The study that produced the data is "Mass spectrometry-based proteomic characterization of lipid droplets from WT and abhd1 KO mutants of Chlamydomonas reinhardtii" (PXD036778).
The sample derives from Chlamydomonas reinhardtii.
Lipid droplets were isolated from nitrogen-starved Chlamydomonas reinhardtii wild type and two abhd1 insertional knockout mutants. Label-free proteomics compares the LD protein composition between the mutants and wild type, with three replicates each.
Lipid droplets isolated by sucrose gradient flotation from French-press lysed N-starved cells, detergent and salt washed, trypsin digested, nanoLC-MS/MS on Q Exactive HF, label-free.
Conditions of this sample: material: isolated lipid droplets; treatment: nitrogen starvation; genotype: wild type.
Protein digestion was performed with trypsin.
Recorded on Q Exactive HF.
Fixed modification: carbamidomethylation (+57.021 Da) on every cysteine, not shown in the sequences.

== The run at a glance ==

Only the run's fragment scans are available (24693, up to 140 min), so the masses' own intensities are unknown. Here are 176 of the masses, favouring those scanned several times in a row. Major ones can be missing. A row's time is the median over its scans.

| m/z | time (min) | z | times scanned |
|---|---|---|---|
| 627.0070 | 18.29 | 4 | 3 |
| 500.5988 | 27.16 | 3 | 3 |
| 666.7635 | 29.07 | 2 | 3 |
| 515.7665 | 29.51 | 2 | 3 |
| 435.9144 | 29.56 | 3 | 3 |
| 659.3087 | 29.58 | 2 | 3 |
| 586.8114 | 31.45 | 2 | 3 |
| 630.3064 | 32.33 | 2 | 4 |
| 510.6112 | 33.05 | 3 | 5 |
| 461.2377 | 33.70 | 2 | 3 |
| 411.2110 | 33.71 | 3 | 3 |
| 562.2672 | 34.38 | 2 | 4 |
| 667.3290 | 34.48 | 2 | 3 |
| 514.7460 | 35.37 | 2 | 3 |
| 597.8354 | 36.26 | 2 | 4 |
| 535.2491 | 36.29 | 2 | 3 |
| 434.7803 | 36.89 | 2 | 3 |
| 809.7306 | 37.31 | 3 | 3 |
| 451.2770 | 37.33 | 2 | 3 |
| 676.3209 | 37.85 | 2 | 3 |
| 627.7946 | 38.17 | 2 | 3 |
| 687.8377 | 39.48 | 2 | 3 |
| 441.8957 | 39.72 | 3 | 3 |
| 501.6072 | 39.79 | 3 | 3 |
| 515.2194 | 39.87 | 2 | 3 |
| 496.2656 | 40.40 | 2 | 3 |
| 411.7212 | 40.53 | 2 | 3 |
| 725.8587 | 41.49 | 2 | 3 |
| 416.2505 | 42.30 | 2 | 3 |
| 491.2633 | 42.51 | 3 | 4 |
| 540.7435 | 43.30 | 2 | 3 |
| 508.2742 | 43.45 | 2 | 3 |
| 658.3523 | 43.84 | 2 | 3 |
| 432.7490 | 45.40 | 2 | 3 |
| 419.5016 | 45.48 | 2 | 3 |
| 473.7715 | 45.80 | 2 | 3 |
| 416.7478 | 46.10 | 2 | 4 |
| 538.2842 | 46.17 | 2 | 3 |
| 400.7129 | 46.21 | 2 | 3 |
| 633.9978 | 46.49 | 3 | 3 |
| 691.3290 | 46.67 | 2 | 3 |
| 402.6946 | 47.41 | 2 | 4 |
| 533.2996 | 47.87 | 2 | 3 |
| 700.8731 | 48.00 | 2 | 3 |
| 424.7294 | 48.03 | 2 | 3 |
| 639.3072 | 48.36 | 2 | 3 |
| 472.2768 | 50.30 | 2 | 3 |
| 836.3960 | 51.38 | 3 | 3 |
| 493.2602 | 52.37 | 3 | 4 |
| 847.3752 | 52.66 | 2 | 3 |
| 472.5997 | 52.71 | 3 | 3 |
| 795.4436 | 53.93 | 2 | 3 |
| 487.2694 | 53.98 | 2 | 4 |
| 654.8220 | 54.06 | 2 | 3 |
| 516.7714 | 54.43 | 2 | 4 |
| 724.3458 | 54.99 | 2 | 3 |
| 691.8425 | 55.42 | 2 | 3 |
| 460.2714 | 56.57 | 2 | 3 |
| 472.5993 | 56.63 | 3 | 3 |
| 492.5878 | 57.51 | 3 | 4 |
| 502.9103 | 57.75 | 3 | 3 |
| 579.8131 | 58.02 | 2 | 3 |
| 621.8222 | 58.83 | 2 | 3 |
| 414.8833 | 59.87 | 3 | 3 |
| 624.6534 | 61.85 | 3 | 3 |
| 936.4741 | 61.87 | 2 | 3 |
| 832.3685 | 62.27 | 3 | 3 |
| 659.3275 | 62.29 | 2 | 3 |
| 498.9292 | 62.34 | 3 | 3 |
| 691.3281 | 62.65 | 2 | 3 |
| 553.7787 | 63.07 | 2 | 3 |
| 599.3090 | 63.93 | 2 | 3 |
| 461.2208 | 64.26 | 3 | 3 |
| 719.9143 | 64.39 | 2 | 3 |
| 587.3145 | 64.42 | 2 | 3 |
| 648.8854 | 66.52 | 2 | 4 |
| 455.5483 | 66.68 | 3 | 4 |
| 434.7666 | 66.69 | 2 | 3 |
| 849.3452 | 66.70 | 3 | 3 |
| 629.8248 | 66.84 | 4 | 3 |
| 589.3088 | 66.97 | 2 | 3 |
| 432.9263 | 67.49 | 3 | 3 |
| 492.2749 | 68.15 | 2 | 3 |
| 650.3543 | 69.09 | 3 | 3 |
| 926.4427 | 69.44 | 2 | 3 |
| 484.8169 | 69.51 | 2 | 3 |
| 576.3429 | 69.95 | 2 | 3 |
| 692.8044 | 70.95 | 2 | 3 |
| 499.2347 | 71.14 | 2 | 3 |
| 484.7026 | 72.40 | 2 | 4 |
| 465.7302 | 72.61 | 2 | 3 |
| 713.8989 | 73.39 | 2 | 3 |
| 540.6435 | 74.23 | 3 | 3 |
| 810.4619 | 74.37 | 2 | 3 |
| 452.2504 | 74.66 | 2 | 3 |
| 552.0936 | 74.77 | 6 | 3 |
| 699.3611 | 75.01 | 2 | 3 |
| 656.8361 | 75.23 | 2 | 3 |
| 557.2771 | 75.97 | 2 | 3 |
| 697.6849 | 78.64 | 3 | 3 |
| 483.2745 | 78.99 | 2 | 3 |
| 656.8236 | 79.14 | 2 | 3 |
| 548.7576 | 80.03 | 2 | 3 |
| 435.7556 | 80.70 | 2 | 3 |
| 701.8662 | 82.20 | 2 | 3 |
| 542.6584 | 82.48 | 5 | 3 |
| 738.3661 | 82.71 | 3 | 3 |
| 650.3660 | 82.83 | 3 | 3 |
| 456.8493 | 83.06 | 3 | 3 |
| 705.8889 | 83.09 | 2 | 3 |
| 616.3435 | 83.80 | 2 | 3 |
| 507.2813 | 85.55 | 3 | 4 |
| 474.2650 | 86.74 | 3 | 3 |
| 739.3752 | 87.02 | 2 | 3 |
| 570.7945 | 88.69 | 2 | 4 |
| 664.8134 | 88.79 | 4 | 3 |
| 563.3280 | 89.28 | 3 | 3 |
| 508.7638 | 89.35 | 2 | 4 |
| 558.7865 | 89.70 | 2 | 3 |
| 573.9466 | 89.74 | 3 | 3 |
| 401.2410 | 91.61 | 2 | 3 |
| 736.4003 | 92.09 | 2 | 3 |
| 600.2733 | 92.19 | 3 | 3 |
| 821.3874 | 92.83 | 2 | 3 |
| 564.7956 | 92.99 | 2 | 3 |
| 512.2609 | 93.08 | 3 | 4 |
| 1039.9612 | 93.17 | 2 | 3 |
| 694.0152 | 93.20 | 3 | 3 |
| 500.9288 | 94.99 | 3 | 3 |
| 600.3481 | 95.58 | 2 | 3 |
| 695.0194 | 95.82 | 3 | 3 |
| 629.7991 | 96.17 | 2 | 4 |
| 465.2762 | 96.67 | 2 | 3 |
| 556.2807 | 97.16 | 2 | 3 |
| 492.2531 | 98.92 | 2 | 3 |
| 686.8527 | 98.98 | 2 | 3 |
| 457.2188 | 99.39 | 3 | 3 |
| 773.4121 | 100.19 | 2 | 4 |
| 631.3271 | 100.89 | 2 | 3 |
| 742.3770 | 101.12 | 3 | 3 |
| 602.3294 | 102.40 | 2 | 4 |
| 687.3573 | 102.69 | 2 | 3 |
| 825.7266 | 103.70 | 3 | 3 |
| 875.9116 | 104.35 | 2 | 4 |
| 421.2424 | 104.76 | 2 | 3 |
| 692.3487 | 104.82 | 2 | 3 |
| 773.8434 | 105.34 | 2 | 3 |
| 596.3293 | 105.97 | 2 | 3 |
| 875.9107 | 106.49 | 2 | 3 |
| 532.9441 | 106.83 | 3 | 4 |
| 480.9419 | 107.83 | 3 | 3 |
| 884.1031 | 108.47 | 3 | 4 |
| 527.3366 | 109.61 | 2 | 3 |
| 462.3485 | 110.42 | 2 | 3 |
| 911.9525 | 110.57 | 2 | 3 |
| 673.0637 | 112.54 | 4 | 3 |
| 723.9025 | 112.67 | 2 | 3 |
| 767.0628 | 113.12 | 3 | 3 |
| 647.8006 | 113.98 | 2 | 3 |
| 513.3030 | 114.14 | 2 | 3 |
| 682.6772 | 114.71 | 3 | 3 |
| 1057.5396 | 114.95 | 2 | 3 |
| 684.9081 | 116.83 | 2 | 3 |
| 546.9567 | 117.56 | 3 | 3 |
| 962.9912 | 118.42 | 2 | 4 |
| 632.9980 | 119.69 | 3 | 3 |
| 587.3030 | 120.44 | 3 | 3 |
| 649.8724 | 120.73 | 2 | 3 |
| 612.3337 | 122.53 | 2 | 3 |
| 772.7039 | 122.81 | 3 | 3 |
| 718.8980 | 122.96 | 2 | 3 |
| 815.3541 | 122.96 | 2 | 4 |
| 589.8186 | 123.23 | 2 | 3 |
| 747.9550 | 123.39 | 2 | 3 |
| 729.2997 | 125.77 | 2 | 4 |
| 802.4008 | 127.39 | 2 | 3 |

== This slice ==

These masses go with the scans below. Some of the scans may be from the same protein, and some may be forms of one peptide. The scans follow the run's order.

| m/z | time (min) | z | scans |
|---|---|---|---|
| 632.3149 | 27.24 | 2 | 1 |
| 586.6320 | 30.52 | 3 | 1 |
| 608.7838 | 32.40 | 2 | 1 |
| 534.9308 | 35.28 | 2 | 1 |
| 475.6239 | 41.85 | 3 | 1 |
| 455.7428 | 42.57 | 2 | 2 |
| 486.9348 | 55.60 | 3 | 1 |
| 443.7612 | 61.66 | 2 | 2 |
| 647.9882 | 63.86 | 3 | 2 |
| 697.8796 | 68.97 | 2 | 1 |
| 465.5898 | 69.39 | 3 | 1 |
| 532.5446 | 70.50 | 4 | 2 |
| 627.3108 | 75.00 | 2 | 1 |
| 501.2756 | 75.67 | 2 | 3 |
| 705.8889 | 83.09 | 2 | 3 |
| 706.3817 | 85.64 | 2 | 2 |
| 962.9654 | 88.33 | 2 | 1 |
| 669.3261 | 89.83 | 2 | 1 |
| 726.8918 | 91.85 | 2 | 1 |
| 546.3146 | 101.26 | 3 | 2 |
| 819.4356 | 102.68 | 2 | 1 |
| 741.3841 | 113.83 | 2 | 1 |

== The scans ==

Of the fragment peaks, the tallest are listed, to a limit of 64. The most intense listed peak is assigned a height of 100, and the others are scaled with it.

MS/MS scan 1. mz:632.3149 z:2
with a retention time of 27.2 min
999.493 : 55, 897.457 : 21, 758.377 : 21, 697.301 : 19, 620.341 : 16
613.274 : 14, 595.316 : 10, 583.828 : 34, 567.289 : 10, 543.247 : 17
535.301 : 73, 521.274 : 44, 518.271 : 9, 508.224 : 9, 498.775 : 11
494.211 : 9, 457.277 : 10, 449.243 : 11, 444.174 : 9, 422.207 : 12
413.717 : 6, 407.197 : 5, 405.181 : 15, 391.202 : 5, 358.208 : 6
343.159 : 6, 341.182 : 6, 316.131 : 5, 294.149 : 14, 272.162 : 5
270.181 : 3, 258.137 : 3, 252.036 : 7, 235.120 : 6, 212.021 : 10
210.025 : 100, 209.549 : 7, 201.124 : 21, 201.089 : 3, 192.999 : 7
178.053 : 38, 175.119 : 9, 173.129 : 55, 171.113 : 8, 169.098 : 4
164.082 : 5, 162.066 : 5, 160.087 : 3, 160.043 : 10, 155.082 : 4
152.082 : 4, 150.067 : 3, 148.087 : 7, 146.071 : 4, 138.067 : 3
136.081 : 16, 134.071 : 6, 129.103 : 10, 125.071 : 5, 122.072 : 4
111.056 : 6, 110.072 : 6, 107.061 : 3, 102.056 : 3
Proposed peptides:
  TVAENEVVQM(ox)K | firm
Annotated peaks: imm(E) at 102.056; y1-H2O at 129.103; a2 at 173.129; b2 at 201.124; b3 at 272.162; y2 at 294.149; y3-CH4SO at 358.208; y3-NH3 at 405.181; y3 at 422.207; int(AENE) at 444.174; y4-CH4SO at 457.277; y4 at 521.274; y5 at 620.341

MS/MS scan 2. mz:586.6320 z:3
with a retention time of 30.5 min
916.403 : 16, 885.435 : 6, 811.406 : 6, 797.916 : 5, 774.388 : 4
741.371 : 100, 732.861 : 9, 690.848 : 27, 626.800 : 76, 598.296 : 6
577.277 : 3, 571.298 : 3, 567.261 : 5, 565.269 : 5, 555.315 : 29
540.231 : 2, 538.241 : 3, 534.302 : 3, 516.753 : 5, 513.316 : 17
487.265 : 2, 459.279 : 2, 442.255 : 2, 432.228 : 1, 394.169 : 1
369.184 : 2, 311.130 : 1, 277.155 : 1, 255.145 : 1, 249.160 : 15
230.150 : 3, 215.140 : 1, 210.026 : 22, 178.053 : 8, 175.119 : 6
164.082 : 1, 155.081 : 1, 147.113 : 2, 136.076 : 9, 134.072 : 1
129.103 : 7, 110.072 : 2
Proposed peptides:
  YITKGYVSEEEAGRR | firm
Annotated peaks: imm(Y) at 136.076; y1 at 175.119; int(IT) at 215.140; int(TK) at 230.150; a2 at 249.160; b2 at 277.155; y4-NH3 at 442.255; y4 at 459.279; y9^2 at 516.753; y5-NH3 at 571.298; b10-NH3^2 at 577.277; y11^2 at 626.800; y12^2 at 690.848; y13-NH3^2 at 732.861; y13^2 at 741.371; y14^2 at 797.916

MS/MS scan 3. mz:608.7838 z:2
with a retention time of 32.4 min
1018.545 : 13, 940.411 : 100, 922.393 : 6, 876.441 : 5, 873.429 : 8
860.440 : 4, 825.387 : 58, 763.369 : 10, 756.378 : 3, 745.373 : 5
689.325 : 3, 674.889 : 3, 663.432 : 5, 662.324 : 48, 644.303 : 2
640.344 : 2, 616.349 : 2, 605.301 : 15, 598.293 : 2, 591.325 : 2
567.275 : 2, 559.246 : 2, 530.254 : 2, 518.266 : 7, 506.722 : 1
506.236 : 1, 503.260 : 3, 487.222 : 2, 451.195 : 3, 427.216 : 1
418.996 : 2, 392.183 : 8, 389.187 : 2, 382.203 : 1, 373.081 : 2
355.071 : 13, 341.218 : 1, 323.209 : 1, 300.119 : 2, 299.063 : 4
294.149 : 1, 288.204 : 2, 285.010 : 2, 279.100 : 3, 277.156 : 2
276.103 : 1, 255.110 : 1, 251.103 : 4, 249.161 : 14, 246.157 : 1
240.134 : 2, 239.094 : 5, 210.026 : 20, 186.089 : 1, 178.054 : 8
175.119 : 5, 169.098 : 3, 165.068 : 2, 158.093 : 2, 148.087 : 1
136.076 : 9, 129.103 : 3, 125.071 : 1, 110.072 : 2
Proposed peptides:
  LYDYGSGTANR | firm
Annotated peaks: imm(Y) at 136.076; y1-NH3 at 158.093; y1 at 175.119; int(AN) at 186.089; a2 at 249.161; int(YD-CO) at 251.103; b2 at 277.156; int(YD) at 279.100; y6-H2O^2 at 294.149; b3 at 392.183; y5 at 518.266; y6 at 605.301; y7 at 662.324; y8 at 825.387; y9 at 940.411

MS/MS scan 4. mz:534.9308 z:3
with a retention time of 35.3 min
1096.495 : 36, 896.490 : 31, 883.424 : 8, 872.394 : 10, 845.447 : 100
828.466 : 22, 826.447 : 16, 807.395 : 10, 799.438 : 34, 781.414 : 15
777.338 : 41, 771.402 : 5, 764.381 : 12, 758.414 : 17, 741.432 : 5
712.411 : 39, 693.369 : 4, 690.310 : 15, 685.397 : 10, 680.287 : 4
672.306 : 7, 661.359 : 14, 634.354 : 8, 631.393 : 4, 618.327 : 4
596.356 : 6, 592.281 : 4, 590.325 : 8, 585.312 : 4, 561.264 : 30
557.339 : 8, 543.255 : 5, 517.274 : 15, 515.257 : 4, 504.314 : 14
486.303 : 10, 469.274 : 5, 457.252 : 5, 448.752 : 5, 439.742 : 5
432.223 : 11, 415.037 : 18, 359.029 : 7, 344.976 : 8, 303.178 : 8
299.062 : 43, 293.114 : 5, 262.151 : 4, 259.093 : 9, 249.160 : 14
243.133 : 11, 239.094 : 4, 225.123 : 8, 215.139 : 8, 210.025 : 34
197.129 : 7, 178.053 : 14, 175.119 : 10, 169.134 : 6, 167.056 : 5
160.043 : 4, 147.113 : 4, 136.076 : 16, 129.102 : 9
Proposed peptides:
  YITKGYVSEEEAGR picked at isotope +1 | firm
Annotated peaks: imm(Y) at 136.076; y1 at 175.119; a2 at 249.160; y3 at 303.178; y4 at 432.223; y5-H2O at 543.255; y5 at 561.264; y6 at 690.310; y7 at 777.338; y10 at 1096.495

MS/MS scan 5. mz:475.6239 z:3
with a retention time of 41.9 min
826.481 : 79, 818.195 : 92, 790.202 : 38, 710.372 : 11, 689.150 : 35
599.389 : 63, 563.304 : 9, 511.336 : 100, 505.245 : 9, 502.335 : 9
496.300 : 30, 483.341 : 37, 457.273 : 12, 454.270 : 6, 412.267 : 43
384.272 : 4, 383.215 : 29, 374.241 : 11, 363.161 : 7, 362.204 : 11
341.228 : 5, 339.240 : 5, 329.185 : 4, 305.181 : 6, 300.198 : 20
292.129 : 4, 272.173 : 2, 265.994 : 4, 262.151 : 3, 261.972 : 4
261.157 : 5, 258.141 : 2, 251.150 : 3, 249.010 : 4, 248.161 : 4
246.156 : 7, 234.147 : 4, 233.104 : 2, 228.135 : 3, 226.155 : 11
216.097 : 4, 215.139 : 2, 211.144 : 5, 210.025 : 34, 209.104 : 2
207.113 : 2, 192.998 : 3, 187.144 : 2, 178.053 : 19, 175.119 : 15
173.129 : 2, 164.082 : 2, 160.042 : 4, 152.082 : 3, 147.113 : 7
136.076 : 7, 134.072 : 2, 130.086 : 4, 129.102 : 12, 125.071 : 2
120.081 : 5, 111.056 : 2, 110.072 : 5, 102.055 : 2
Proposed peptides:
  RLAAVISDPKLNK | firm
Annotated peaks: y1-H2O at 129.102; y1-NH3 at 130.086; y1 at 147.113; y2 at 261.157; y5^2 at 300.198; int(PKL) at 339.240; b3 at 341.228; y3 at 374.241; a4 at 384.272; b4 at 412.267; int(DPKL) at 454.270; a5 at 483.341; y4 at 502.335; b5 at 511.336; y5 at 599.389; b8 at 826.481

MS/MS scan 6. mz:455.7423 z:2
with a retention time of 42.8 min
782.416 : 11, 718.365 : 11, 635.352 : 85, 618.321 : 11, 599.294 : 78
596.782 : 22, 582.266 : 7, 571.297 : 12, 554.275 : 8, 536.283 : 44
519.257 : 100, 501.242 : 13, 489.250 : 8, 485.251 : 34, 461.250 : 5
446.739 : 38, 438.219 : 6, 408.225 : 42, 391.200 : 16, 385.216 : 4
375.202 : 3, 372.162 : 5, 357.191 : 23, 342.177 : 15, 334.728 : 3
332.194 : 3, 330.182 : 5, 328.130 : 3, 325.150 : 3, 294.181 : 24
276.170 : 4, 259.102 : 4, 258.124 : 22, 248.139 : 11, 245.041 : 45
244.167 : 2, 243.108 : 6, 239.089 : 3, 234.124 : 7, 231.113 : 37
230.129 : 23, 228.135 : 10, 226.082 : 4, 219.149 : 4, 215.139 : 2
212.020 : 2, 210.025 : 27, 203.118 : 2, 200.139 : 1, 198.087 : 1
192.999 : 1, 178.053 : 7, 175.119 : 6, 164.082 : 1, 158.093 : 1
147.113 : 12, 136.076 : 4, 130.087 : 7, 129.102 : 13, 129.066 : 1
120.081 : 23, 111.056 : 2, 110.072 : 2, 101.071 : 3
Proposed peptides:
  QFVQNFK | firm
Annotated peaks: a1 at 101.071; imm(F) at 120.081; y1-H2O at 129.102; y1-NH3 at 130.087; y1 at 147.113; int(VQ-CO) at 200.139; int(VQ) at 228.135; int(QN) at 243.108; a2 at 248.139; b2-H2O at 258.124; y2-H2O at 276.170; y2 at 294.181; int(VQN) at 342.177; b3-H2O at 357.191; b3 at 375.202; y3-NH3 at 391.200; y3 at 408.225; parent-H2O^2 at 446.739; b4-H2O at 485.251; y4-NH3 at 519.257; y4 at 536.283; b5-H2O at 599.294; y5-NH3 at 618.321; y5 at 635.352; y6 at 782.416

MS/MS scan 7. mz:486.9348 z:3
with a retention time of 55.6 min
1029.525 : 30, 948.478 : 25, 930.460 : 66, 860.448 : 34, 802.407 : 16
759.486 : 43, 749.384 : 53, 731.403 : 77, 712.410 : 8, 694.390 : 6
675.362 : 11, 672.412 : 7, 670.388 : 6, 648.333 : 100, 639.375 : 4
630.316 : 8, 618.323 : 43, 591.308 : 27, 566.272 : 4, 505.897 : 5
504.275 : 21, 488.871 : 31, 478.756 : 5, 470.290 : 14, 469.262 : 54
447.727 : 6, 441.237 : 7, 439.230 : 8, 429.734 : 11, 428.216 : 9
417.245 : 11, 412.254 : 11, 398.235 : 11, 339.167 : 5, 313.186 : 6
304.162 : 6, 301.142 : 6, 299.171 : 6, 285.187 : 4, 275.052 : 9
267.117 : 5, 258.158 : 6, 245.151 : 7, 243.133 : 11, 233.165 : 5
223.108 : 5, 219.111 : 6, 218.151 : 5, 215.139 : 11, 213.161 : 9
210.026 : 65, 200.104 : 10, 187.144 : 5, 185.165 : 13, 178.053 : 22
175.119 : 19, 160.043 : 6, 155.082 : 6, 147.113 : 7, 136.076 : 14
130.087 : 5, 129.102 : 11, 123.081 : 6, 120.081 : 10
Proposed peptides:
  VLAQVGAATGSSLER | firm
Annotated peaks: y1 at 175.119; a2 at 185.165; int(GAA) at 200.104; b2 at 213.161; int(AQV) at 299.171; y2 at 304.162; int(LAQ) at 313.186; b4 at 412.254; y3 at 417.245; y4 at 504.275; y5 at 591.308; y6-H2O at 630.316; b7 at 639.375; y6 at 648.333; y7 at 749.384; y8-H2O at 802.407; y10-H2O at 930.460; y10 at 948.478; y11-H2O at 1029.525

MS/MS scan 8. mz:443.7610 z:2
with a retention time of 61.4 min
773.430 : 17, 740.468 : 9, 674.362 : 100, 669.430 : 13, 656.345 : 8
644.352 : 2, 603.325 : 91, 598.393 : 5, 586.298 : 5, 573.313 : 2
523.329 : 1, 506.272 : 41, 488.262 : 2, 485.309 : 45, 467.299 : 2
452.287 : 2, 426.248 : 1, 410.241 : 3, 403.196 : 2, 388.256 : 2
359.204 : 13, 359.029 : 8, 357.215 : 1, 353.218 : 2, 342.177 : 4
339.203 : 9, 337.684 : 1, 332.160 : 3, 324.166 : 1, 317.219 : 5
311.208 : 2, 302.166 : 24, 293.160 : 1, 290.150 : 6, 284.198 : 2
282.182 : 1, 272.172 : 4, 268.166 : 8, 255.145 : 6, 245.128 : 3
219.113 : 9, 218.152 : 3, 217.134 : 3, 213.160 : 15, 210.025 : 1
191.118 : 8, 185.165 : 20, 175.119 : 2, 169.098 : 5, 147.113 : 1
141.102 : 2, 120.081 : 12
Proposed peptides:
  LVAPFSPR | firm
Annotated peaks: imm(F) at 120.081; int(AP-CO) at 141.102; int(AP) at 169.098; y1 at 175.119; a2 at 185.165; b2 at 213.160; y4-NH3^2 at 245.128; y2-NH3 at 255.145; int(VAP) at 268.166; y2 at 272.172; b3 at 284.198; y5-H2O^2 at 293.160; y5^2 at 302.166; int(PFS) at 332.160; y6^2 at 337.684; y3-NH3 at 342.177; y3 at 359.204; int(APFS) at 403.196; y4-H2O at 488.262; y4 at 506.272; y5-NH3 at 586.298; y5 at 603.325; y6 at 674.362; y7 at 773.430
Likely interfering peptide: FAAIPAVAK [z=2] - y1 at 147.113; y2 at 218.152; b2 at 219.113; b3 at 290.150; y3 at 317.219; y4 at 388.256; y5 at 485.309; y6 at 598.393; y7 at 669.430; y8 at 740.468

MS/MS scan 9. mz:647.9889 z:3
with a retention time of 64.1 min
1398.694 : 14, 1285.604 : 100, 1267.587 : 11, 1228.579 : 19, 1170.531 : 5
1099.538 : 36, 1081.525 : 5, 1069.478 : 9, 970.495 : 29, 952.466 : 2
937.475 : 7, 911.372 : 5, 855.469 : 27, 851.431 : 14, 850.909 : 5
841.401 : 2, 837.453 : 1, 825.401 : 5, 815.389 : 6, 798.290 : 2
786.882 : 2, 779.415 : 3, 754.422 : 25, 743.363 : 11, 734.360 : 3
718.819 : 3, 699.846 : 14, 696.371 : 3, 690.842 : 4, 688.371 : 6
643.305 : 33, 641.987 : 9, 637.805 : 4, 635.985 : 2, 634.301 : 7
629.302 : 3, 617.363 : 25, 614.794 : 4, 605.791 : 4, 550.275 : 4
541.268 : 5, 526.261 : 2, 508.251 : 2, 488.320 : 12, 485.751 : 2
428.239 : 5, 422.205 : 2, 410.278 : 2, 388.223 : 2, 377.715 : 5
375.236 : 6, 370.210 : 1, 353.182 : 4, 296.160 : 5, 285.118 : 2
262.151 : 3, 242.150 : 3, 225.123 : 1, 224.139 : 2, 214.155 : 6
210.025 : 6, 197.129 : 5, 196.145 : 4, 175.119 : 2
Proposed peptides:
  QLAGSSLGEEDTHEIISR | firm
Annotated peaks: y1 at 175.119; a2 at 214.155; b2-H2O at 224.139; b2-NH3 at 225.123; b2 at 242.150; y2 at 262.151; b3-NH3 at 296.160; b4-NH3 at 353.182; b4 at 370.210; y3 at 375.236; y6^2 at 377.715; y7^2 at 428.239; y8^2 at 485.751; y4 at 488.320; b6-H2O at 526.261; y9-H2O^2 at 541.268; y9^2 at 550.275; y10-H2O^2 at 605.791; y10^2 at 614.794; y5 at 617.363; y11-H2O^2 at 634.301; parent-H2O^3 at 641.987; y11^2 at 643.305; y12-H2O^2 at 690.842; b8-H2O at 696.371; y12^2 at 699.846; b14-H2O^2 at 718.819; y13-H2O^2 at 734.360; y13^2 at 743.363; y6 at 754.422; y14^2 at 786.882; y15^2 at 815.389; y7-H2O at 837.453; y16^2 at 850.909; y7 at 855.469; y8 at 970.495; b11-H2O at 1069.478; y9-H2O at 1081.525; y9 at 1099.538; b12-H2O at 1170.531; y10 at 1228.579; y11-H2O at 1267.587; y11 at 1285.604; y12 at 1398.694

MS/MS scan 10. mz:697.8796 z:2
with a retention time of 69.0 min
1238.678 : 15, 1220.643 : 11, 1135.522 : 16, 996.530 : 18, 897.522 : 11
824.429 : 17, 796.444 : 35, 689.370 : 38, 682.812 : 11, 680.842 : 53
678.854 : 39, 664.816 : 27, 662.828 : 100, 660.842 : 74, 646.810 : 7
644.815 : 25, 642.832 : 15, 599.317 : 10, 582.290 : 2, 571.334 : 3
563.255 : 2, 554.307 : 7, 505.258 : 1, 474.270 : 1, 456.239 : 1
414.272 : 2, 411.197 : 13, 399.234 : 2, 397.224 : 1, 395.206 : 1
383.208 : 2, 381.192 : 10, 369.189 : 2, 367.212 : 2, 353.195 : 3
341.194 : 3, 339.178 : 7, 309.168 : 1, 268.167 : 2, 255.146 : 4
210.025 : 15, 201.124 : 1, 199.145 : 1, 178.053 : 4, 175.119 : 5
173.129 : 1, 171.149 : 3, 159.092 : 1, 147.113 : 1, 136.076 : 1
Proposed peptides:
  RLEAEPGAPLWR | good
Annotated peaks: imm(W) at 159.092; y1 at 175.119; int(PLW) at 397.224; b3 at 399.234; y4-NH3 at 554.307; y4 at 571.334; b5-NH3 at 582.290; b5 at 599.317; parent-NH3^2 at 689.370; y7 at 796.444; b8 at 824.429; y9 at 996.530; b11 at 1220.643

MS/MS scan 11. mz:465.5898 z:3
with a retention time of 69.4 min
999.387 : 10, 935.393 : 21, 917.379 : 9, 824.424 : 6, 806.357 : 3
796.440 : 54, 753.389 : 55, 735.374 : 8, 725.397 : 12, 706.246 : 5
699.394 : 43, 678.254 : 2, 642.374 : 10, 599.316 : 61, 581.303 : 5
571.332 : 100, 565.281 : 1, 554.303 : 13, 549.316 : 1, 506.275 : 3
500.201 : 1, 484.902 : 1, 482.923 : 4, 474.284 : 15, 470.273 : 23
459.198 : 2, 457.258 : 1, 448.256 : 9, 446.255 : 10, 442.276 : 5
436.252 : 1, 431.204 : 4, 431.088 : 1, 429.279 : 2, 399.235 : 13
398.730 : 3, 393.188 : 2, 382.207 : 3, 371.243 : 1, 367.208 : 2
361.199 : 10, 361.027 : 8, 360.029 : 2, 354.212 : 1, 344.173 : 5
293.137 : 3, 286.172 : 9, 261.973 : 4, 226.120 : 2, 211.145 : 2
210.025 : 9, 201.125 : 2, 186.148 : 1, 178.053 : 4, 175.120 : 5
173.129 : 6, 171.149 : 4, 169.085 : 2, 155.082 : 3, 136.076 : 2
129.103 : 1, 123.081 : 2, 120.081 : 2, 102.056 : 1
Same neutral mass as scan 10, in a different charge state and at about the same time. Shared peaks include scan 10's b3, b5, b8, y1, y4 and y7.
Proposed peptides:
  RLEAEPGAPLWR | firm
Annotated peaks: imm(E) at 102.056; int(PG) at 155.082; y1 at 175.120; int(PL) at 211.145; int(PGA) at 226.120; y4^2 at 286.172; y2-NH3 at 344.173; y2 at 361.199; a3 at 371.243; b3-NH3 at 382.207; y7^2 at 398.730; b3 at 399.235; a4 at 442.276; y3-NH3 at 457.258; b4 at 470.273; y3 at 474.284; y4-NH3 at 554.303; y4 at 571.332; b5-H2O at 581.303; b5 at 599.316; y5 at 642.374; y6 at 699.394; a7 at 725.397; b7-H2O at 735.374; b7 at 753.389; y7 at 796.440; b8 at 824.424

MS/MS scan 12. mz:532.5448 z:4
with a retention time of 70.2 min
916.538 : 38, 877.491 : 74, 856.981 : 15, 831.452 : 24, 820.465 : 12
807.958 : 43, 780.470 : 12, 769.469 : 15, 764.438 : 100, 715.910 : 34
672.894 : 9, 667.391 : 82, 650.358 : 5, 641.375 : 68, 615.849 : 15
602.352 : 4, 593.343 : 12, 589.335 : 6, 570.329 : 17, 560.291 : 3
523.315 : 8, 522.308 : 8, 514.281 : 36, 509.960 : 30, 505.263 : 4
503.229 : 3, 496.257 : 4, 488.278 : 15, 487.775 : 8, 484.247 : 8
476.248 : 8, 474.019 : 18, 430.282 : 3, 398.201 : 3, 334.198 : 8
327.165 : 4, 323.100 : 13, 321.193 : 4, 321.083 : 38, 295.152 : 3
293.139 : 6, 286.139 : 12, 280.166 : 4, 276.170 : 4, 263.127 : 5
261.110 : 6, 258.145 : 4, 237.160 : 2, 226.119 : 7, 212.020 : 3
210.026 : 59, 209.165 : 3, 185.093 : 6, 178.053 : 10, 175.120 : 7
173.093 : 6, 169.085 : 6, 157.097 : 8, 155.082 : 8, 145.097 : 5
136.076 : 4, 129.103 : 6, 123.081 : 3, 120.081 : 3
Proposed peptides:
  ATATAPSPSLADKFKPNAIAR | firm
Annotated peaks: imm(F) at 120.081; a2 at 145.097; b2-H2O at 155.082; b2 at 173.093; y1 at 175.120; b3-H2O at 226.119; y6^2 at 321.193; b4-H2O at 327.165; b5-H2O at 398.201; y4 at 430.282; y14^3 at 509.960; y11^2 at 615.849; y6 at 641.375; y13^2 at 715.910; y14^2 at 764.438; y7 at 769.469; y15^2 at 807.958; y8 at 916.538

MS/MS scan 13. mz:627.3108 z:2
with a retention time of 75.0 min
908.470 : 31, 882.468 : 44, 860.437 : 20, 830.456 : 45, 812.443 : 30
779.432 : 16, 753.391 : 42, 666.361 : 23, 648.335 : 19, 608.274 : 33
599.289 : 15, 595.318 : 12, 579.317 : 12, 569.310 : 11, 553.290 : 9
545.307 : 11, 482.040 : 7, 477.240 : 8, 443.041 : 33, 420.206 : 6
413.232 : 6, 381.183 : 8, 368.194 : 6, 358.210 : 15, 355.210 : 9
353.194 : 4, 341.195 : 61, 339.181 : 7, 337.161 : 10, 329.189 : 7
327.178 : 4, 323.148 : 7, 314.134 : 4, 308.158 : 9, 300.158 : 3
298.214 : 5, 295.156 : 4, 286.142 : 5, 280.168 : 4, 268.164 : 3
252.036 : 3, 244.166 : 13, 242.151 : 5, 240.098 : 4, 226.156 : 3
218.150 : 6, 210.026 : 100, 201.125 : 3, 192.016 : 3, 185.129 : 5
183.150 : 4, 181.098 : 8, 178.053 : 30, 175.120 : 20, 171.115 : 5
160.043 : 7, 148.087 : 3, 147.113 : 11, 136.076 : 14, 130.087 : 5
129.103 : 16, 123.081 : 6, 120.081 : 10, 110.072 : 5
Proposed peptides:
  LGDNTFTFNPK | fair
Annotated peaks: imm(F) at 120.081; y1-H2O at 129.103; y1-NH3 at 130.087; y1 at 147.113; b2 at 171.115; y2-H2O at 226.156; y2 at 244.166; b3 at 286.142; y5-NH3^2 at 295.156; y3 at 358.210; y6-H2O^2 at 368.194; y6 at 753.391

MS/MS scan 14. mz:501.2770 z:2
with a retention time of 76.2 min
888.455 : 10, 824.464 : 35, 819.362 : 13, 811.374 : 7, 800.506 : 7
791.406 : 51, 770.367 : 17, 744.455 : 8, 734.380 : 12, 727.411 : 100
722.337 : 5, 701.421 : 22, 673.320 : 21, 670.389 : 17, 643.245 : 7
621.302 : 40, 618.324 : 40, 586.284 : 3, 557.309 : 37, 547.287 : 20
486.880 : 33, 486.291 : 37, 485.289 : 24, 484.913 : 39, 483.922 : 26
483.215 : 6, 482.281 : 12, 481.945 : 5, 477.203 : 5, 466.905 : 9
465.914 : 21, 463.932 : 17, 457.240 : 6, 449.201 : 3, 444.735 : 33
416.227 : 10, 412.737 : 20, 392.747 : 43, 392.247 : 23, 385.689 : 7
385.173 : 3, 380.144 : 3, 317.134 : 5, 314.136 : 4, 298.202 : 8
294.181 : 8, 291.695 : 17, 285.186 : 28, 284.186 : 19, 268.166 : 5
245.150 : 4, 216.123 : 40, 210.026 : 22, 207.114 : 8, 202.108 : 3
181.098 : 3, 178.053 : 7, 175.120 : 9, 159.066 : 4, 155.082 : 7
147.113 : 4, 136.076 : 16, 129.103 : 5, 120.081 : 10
Proposed peptides:
  IPGLGELM(ox)R | good
Annotated peaks: y1 at 175.120; b3 at 268.166; y8-CH4SO^2 at 412.737; y8^2 at 444.735; y5 at 621.302; y6-CH4SO at 670.389; y7-CH4SO at 727.411; y6 at 734.380; y7 at 791.406; y8-CH4SO at 824.464; y8 at 888.455

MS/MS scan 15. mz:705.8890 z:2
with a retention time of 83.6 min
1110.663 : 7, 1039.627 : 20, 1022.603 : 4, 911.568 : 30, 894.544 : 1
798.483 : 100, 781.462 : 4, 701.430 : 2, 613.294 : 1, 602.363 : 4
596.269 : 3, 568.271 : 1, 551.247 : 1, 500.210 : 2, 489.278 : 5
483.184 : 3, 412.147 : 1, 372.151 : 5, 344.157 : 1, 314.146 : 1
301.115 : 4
Proposed peptides:
  ADNAQLPVIGSAVR | firm
Annotated peaks: b3 at 301.115; int(NAQ) at 314.146; a4 at 344.157; b4 at 372.151; b5-NH3 at 483.184; y5 at 489.278; b5 at 500.210; b6-NH3 at 596.269; y6 at 602.363; b6 at 613.294; y7 at 701.430; y8-NH3 at 781.462; y8 at 798.483; y9-NH3 at 894.544; y9 at 911.568; y10-NH3 at 1022.603; y10 at 1039.627; y11 at 1110.663

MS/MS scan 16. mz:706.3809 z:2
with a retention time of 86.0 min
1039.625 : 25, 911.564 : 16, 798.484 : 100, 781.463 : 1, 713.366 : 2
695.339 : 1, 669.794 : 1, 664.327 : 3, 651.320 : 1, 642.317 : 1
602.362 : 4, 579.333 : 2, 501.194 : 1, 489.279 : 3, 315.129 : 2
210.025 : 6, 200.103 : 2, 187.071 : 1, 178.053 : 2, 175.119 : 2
Against scan 15, this peptide measures about 0.98 Da heavier. The peaks in common include scan 15's y5, y6, y8, y9 and y10. Shifted by that mass: scan 15's b5 to 501.194.
Proposed peptides:
  ADN(deam)AQLPVIGSAVR | good
Annotated peaks: y1 at 175.119; b2 at 187.071; int(AQ) at 200.103; int(N(deam)AQ) at 315.129; y5 at 489.279; b5 at 501.194; y6 at 602.362; y8-NH3 at 781.463; y8 at 798.484; y9 at 911.564; y10 at 1039.625

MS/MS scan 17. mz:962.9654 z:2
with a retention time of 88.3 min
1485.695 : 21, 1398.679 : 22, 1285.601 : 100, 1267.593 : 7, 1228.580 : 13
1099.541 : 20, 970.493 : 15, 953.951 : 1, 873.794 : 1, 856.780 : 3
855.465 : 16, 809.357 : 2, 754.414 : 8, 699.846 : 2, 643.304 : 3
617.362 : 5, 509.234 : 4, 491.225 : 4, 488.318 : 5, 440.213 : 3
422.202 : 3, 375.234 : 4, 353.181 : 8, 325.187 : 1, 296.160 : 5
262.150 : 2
Compared with scan 9, the neutral mass is about 17.03 Da lighter. Shared peaks include that scan's y7, y8, y9, y10, y11, y11^2, y12 and y12^2. Shifted by that mass: scan 9's b4 to 353.181.
Proposed peptides:
  (pyro)-QLAGSSLGEEDTHEIISR | firm
Annotated peaks: y2 at 262.150; b3 at 296.160; a4 at 325.187; b4 at 353.181; y3 at 375.234; b5-H2O at 422.202; b5 at 440.213; y4 at 488.318; b6-H2O at 509.234; y5 at 617.362; y11^2 at 643.304; y12^2 at 699.846; y6 at 754.414; b9-NH3 at 809.357; y7 at 855.465; parent-H2O^2 at 953.951; y8 at 970.493; y9 at 1099.541; y10 at 1228.580; y11-H2O at 1267.593; y11 at 1285.601; y12 at 1398.679

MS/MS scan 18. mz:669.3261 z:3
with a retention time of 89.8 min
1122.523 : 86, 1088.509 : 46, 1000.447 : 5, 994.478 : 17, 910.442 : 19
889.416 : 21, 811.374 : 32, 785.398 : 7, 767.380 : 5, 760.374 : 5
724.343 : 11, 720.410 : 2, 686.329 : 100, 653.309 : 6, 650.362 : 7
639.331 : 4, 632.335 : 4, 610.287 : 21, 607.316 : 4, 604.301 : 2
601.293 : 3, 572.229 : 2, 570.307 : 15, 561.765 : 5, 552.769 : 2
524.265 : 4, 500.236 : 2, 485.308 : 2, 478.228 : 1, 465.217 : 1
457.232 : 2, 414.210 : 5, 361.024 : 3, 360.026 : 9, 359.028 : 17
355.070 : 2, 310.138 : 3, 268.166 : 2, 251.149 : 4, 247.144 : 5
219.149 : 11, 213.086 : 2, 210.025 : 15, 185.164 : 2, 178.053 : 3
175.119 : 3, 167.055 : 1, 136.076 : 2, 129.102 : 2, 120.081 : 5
Proposed peptides:
  LHYGVSQPPDVSAEYWR picked at isotope +2 | firm
Annotated peaks: imm(Y) at 136.076; y1 at 175.119; int(PD) at 213.086; b2 at 251.149; int(PPD) at 310.138; b3 at 414.210; y3 at 524.265; y9-H2O^2 at 552.769; y9^2 at 561.765; b5 at 570.307; y10-H2O^2 at 601.293; y10^2 at 610.287; b6-H2O at 639.331; y4 at 653.309; y5 at 724.343; y13^2 at 767.380; b7 at 785.398; y6 at 811.374; y7 at 910.442; y9 at 1122.523

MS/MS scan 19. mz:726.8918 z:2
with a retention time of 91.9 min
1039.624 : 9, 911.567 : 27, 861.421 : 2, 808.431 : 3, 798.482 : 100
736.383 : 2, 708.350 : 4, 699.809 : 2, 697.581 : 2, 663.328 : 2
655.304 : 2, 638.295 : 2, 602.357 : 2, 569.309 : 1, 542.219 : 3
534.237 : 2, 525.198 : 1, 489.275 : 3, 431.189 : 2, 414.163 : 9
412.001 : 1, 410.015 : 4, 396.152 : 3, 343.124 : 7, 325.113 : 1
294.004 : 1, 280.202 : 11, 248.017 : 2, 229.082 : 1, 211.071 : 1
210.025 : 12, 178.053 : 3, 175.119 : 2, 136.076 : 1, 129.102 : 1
Compared with scan 15, the neutral mass is about 42.01 Da heavier. Recurring here: that scan's y5, y6, y8, y9 and y10. Shifted by that mass: that scan's b3 to 343.124, b4 to 414.163, b5 to 542.219, b6 to 655.304.
Proposed peptides:
  (ac)-ADNAQLPVIGSAVR | fair
Annotated peaks: y1 at 175.119; b2-H2O at 211.071; b2 at 229.082; b3-H2O at 325.113; b3 at 343.124; b4-H2O at 396.152; b4 at 414.163; y5 at 489.275; b5-NH3 at 525.198; b5 at 542.219; y6 at 602.357; b6 at 655.304; y8 at 798.482; y9 at 911.567; y10 at 1039.624

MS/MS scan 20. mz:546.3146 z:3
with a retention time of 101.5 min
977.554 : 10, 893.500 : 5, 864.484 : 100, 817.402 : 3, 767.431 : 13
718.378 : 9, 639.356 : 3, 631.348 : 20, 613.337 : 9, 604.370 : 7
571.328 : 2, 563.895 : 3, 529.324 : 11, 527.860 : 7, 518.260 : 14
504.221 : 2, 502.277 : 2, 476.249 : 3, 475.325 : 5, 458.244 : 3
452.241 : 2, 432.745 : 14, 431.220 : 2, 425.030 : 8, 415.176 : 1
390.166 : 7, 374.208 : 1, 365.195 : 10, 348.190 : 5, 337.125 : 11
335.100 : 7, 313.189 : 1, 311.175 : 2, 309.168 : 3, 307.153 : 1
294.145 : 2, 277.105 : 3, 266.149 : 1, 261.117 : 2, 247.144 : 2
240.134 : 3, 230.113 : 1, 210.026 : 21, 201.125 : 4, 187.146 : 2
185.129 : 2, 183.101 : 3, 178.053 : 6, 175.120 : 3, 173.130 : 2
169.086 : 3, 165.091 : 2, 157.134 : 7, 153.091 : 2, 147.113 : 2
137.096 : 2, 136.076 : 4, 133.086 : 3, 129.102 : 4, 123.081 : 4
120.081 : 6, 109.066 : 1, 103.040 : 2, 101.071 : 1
Proposed peptides:
  ALQTVFIPYEKLSK | firm
Annotated peaks: imm(Q) at 101.071; imm(F) at 120.081; y1-H2O at 129.102; imm(Y) at 136.076; y1 at 147.113; a2 at 157.134; int(TV-CO) at 173.130; b2 at 185.129; int(TV) at 201.125; int(QT) at 230.113; int(VF) at 247.144; b3 at 313.189; int(TVF) at 348.190; int(IPY) at 374.208; int(PYE) at 390.166; y7^2 at 432.745; y4 at 475.325; int(QTVF) at 476.249; int(PYEK) at 518.260; y5 at 604.370; int(PYEKL) at 631.348; int(PYEKLS) at 718.378; y6 at 767.431; y7 at 864.484; y8 at 977.554

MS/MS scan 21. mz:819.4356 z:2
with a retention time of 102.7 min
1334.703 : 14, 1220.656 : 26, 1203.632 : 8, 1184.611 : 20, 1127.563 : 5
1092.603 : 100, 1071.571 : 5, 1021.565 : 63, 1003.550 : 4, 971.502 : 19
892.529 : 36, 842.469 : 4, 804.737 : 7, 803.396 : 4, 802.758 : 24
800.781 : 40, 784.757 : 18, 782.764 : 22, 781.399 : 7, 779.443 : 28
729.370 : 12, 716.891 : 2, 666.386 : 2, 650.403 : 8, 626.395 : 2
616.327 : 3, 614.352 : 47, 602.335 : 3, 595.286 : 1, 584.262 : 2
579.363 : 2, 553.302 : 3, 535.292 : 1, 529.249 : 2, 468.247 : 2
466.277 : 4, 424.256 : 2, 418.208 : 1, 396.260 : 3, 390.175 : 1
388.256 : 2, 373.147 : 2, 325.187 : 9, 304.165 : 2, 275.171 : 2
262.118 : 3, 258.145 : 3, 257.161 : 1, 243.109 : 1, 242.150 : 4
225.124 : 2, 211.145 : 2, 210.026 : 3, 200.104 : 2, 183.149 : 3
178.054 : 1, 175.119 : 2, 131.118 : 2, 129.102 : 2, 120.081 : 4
Proposed peptides:
  GVFNQAEIEALYKR | firm
Annotated peaks: imm(F) at 120.081; a2 at 129.102; y1 at 175.119; int(QA) at 200.104; int(NQ) at 243.109; int(FN) at 262.118; b3 at 304.165; int(FNQ) at 390.175; b4 at 418.208; y3 at 466.277; b5-NH3 at 529.249; y4 at 579.363; y5 at 650.403; y6 at 779.443; y7 at 892.529; y8-H2O at 1003.550; y8 at 1021.565; y9 at 1092.603; y10-NH3 at 1203.632; y10 at 1220.656; y11 at 1334.703

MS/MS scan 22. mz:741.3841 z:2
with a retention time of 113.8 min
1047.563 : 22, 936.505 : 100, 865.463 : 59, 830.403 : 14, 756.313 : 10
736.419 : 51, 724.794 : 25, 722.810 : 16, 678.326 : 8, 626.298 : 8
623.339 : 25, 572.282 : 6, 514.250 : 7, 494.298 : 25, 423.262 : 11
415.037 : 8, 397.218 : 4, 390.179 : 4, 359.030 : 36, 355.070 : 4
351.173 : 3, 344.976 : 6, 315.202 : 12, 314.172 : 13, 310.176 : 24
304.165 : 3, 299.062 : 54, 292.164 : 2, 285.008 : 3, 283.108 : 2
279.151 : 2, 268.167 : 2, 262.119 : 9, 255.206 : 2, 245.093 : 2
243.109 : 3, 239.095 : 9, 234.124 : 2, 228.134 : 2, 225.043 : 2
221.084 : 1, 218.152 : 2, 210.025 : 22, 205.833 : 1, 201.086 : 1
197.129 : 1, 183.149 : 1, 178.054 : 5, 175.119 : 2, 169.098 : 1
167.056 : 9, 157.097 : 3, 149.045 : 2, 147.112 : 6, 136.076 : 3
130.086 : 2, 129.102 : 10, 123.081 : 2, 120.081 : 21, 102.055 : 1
Compared with scan 21, the neutral mass is about 156.10 Da lighter. Shared peaks include scan 21's b3. Shifted by that mass: scan 21's y3 to 310.176 (y2 here), y4 to 423.262 (y3 here), y5 to 494.298 (y4 here), y6 to 623.339 (y5 here), y7 to 736.419 (y6 here).
Proposed peptides:
  GVFNQAEIEALYK | firm
Annotated peaks: imm(E) at 102.055; imm(F) at 120.081; a2 at 129.102; y1-NH3 at 130.086; imm(Y) at 136.076; y1 at 147.112; b2 at 157.097; int(AE) at 201.086; int(FN-CO) at 234.124; int(NQ) at 243.109; int(FN) at 262.119; y2-H2O at 292.164; b3 at 304.165; y2 at 310.176; int(AEI) at 314.172; int(FNQ) at 390.179; y3 at 423.262; y4 at 494.298; y5 at 623.339; y6 at 736.419; y7 at 865.463; y8 at 936.505

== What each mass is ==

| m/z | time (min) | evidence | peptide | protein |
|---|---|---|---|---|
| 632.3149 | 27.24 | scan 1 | TVAENEVVQM(ox)K | ABC transporter domain-containing protein (A0A2K3D802) |
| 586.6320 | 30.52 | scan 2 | YITKGYVSEEEAGRR | PORA |
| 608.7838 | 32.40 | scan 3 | LYDYGSGTANR | Partial AB-hydrolase lipase domain-containing protein (A0A2K3D712) |
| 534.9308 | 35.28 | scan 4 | YITKGYVSEEEAGR picked at isotope +1 | PORA |
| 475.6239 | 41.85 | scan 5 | RLAAVISDPKLNK | PORA |
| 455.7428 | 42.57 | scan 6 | QFVQNFK | PORA |
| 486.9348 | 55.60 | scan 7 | VLAQVGAATGSSLER | EF-hand domain-containing protein (A8JHJ4) |
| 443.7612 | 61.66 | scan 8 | LVAPFSPR | EF-hand domain-containing protein (A8JHJ4) |
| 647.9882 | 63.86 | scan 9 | QLAGSSLGEEDTHEIISR | EF-hand domain-containing protein (A8JHJ4) |
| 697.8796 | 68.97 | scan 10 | RLEAEPGAPLWR | Phospholipid/glycerol acyltransferase domain-containing protein (A0A2K3DBU6) |
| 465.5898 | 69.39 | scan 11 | RLEAEPGAPLWR | Phospholipid/glycerol acyltransferase domain-containing protein (A0A2K3DBU6) |
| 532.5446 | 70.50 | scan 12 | ATATAPSPSLADKFKPNAIAR | PORA |
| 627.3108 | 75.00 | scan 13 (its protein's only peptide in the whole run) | LGDNTFTFNPK (uncertain) | SRP54-type proteins GTP-binding domain-containing protein (A8IS72), if the peptide is right (rests on one peptide) |
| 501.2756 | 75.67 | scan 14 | IPGLGELM(ox)R | Partial AB-hydrolase lipase domain-containing protein (A0A2K3D712) |
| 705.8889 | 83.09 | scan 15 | ADNAQLPVIGSAVR | Phospholipid/glycerol acyltransferase domain-containing protein (A0A2K3DBU6) |
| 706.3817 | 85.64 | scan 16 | ADN(deam)AQLPVIGSAVR | Phospholipid/glycerol acyltransferase domain-containing protein (A0A2K3DBU6) |
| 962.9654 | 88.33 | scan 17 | (pyro)-QLAGSSLGEEDTHEIISR | EF-hand domain-containing protein (A8JHJ4) |
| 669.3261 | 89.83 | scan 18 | LHYGVSQPPDVSAEYWR picked at isotope +2 | Partial AB-hydrolase lipase domain-containing protein (A0A2K3D712) |
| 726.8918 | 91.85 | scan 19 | (ac)-ADNAQLPVIGSAVR (uncertain) | Phospholipid/glycerol acyltransferase domain-containing protein (A0A2K3DBU6), if the peptide is right |
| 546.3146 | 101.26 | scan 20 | ALQTVFIPYEKLSK | Phospholipid/glycerol acyltransferase domain-containing protein (A0A2K3DBU6) |
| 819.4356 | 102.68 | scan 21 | GVFNQAEIEALYKR | EF-hand domain-containing protein (A8JHJ4) |
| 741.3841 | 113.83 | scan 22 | GVFNQAEIEALYK | EF-hand domain-containing protein (A8JHJ4) |

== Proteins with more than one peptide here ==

- Scans 2, 4, 5, 6 and 12: 5 peptides of Protochlorophyllide reductase, chloroplastic (PORA, Q39617). These scans cover residues 58-78, 152-158 and 328-354 of its 397 residues.
- Scans 3, 14 and 18: 3 peptides of Partial AB-hydrolase lipase domain-containing protein (CHLRE_12g541352v5, A0A2K3D712). These scans cover residues 1197-1205 and 1255-1282 of its 1347 residues.
- Scans 7, 8, 9, 17, 21 and 22: 5 peptides of EF-hand domain-containing protein (CHLRE_15g641250v5, A8JHJ4). These scans cover residues 23-36, 83-90 and 123-155 of its 181 residues.
- Scans 10, 11, 15, 16 and 20: 3 peptides of Phospholipid/glycerol acyltransferase domain-containing protein (CHLRE_10g460350v5, A0A2K3DBU6). These scans cover residues 130-157 and 468-479 of its 581 residues. Scan 19 may belong here too.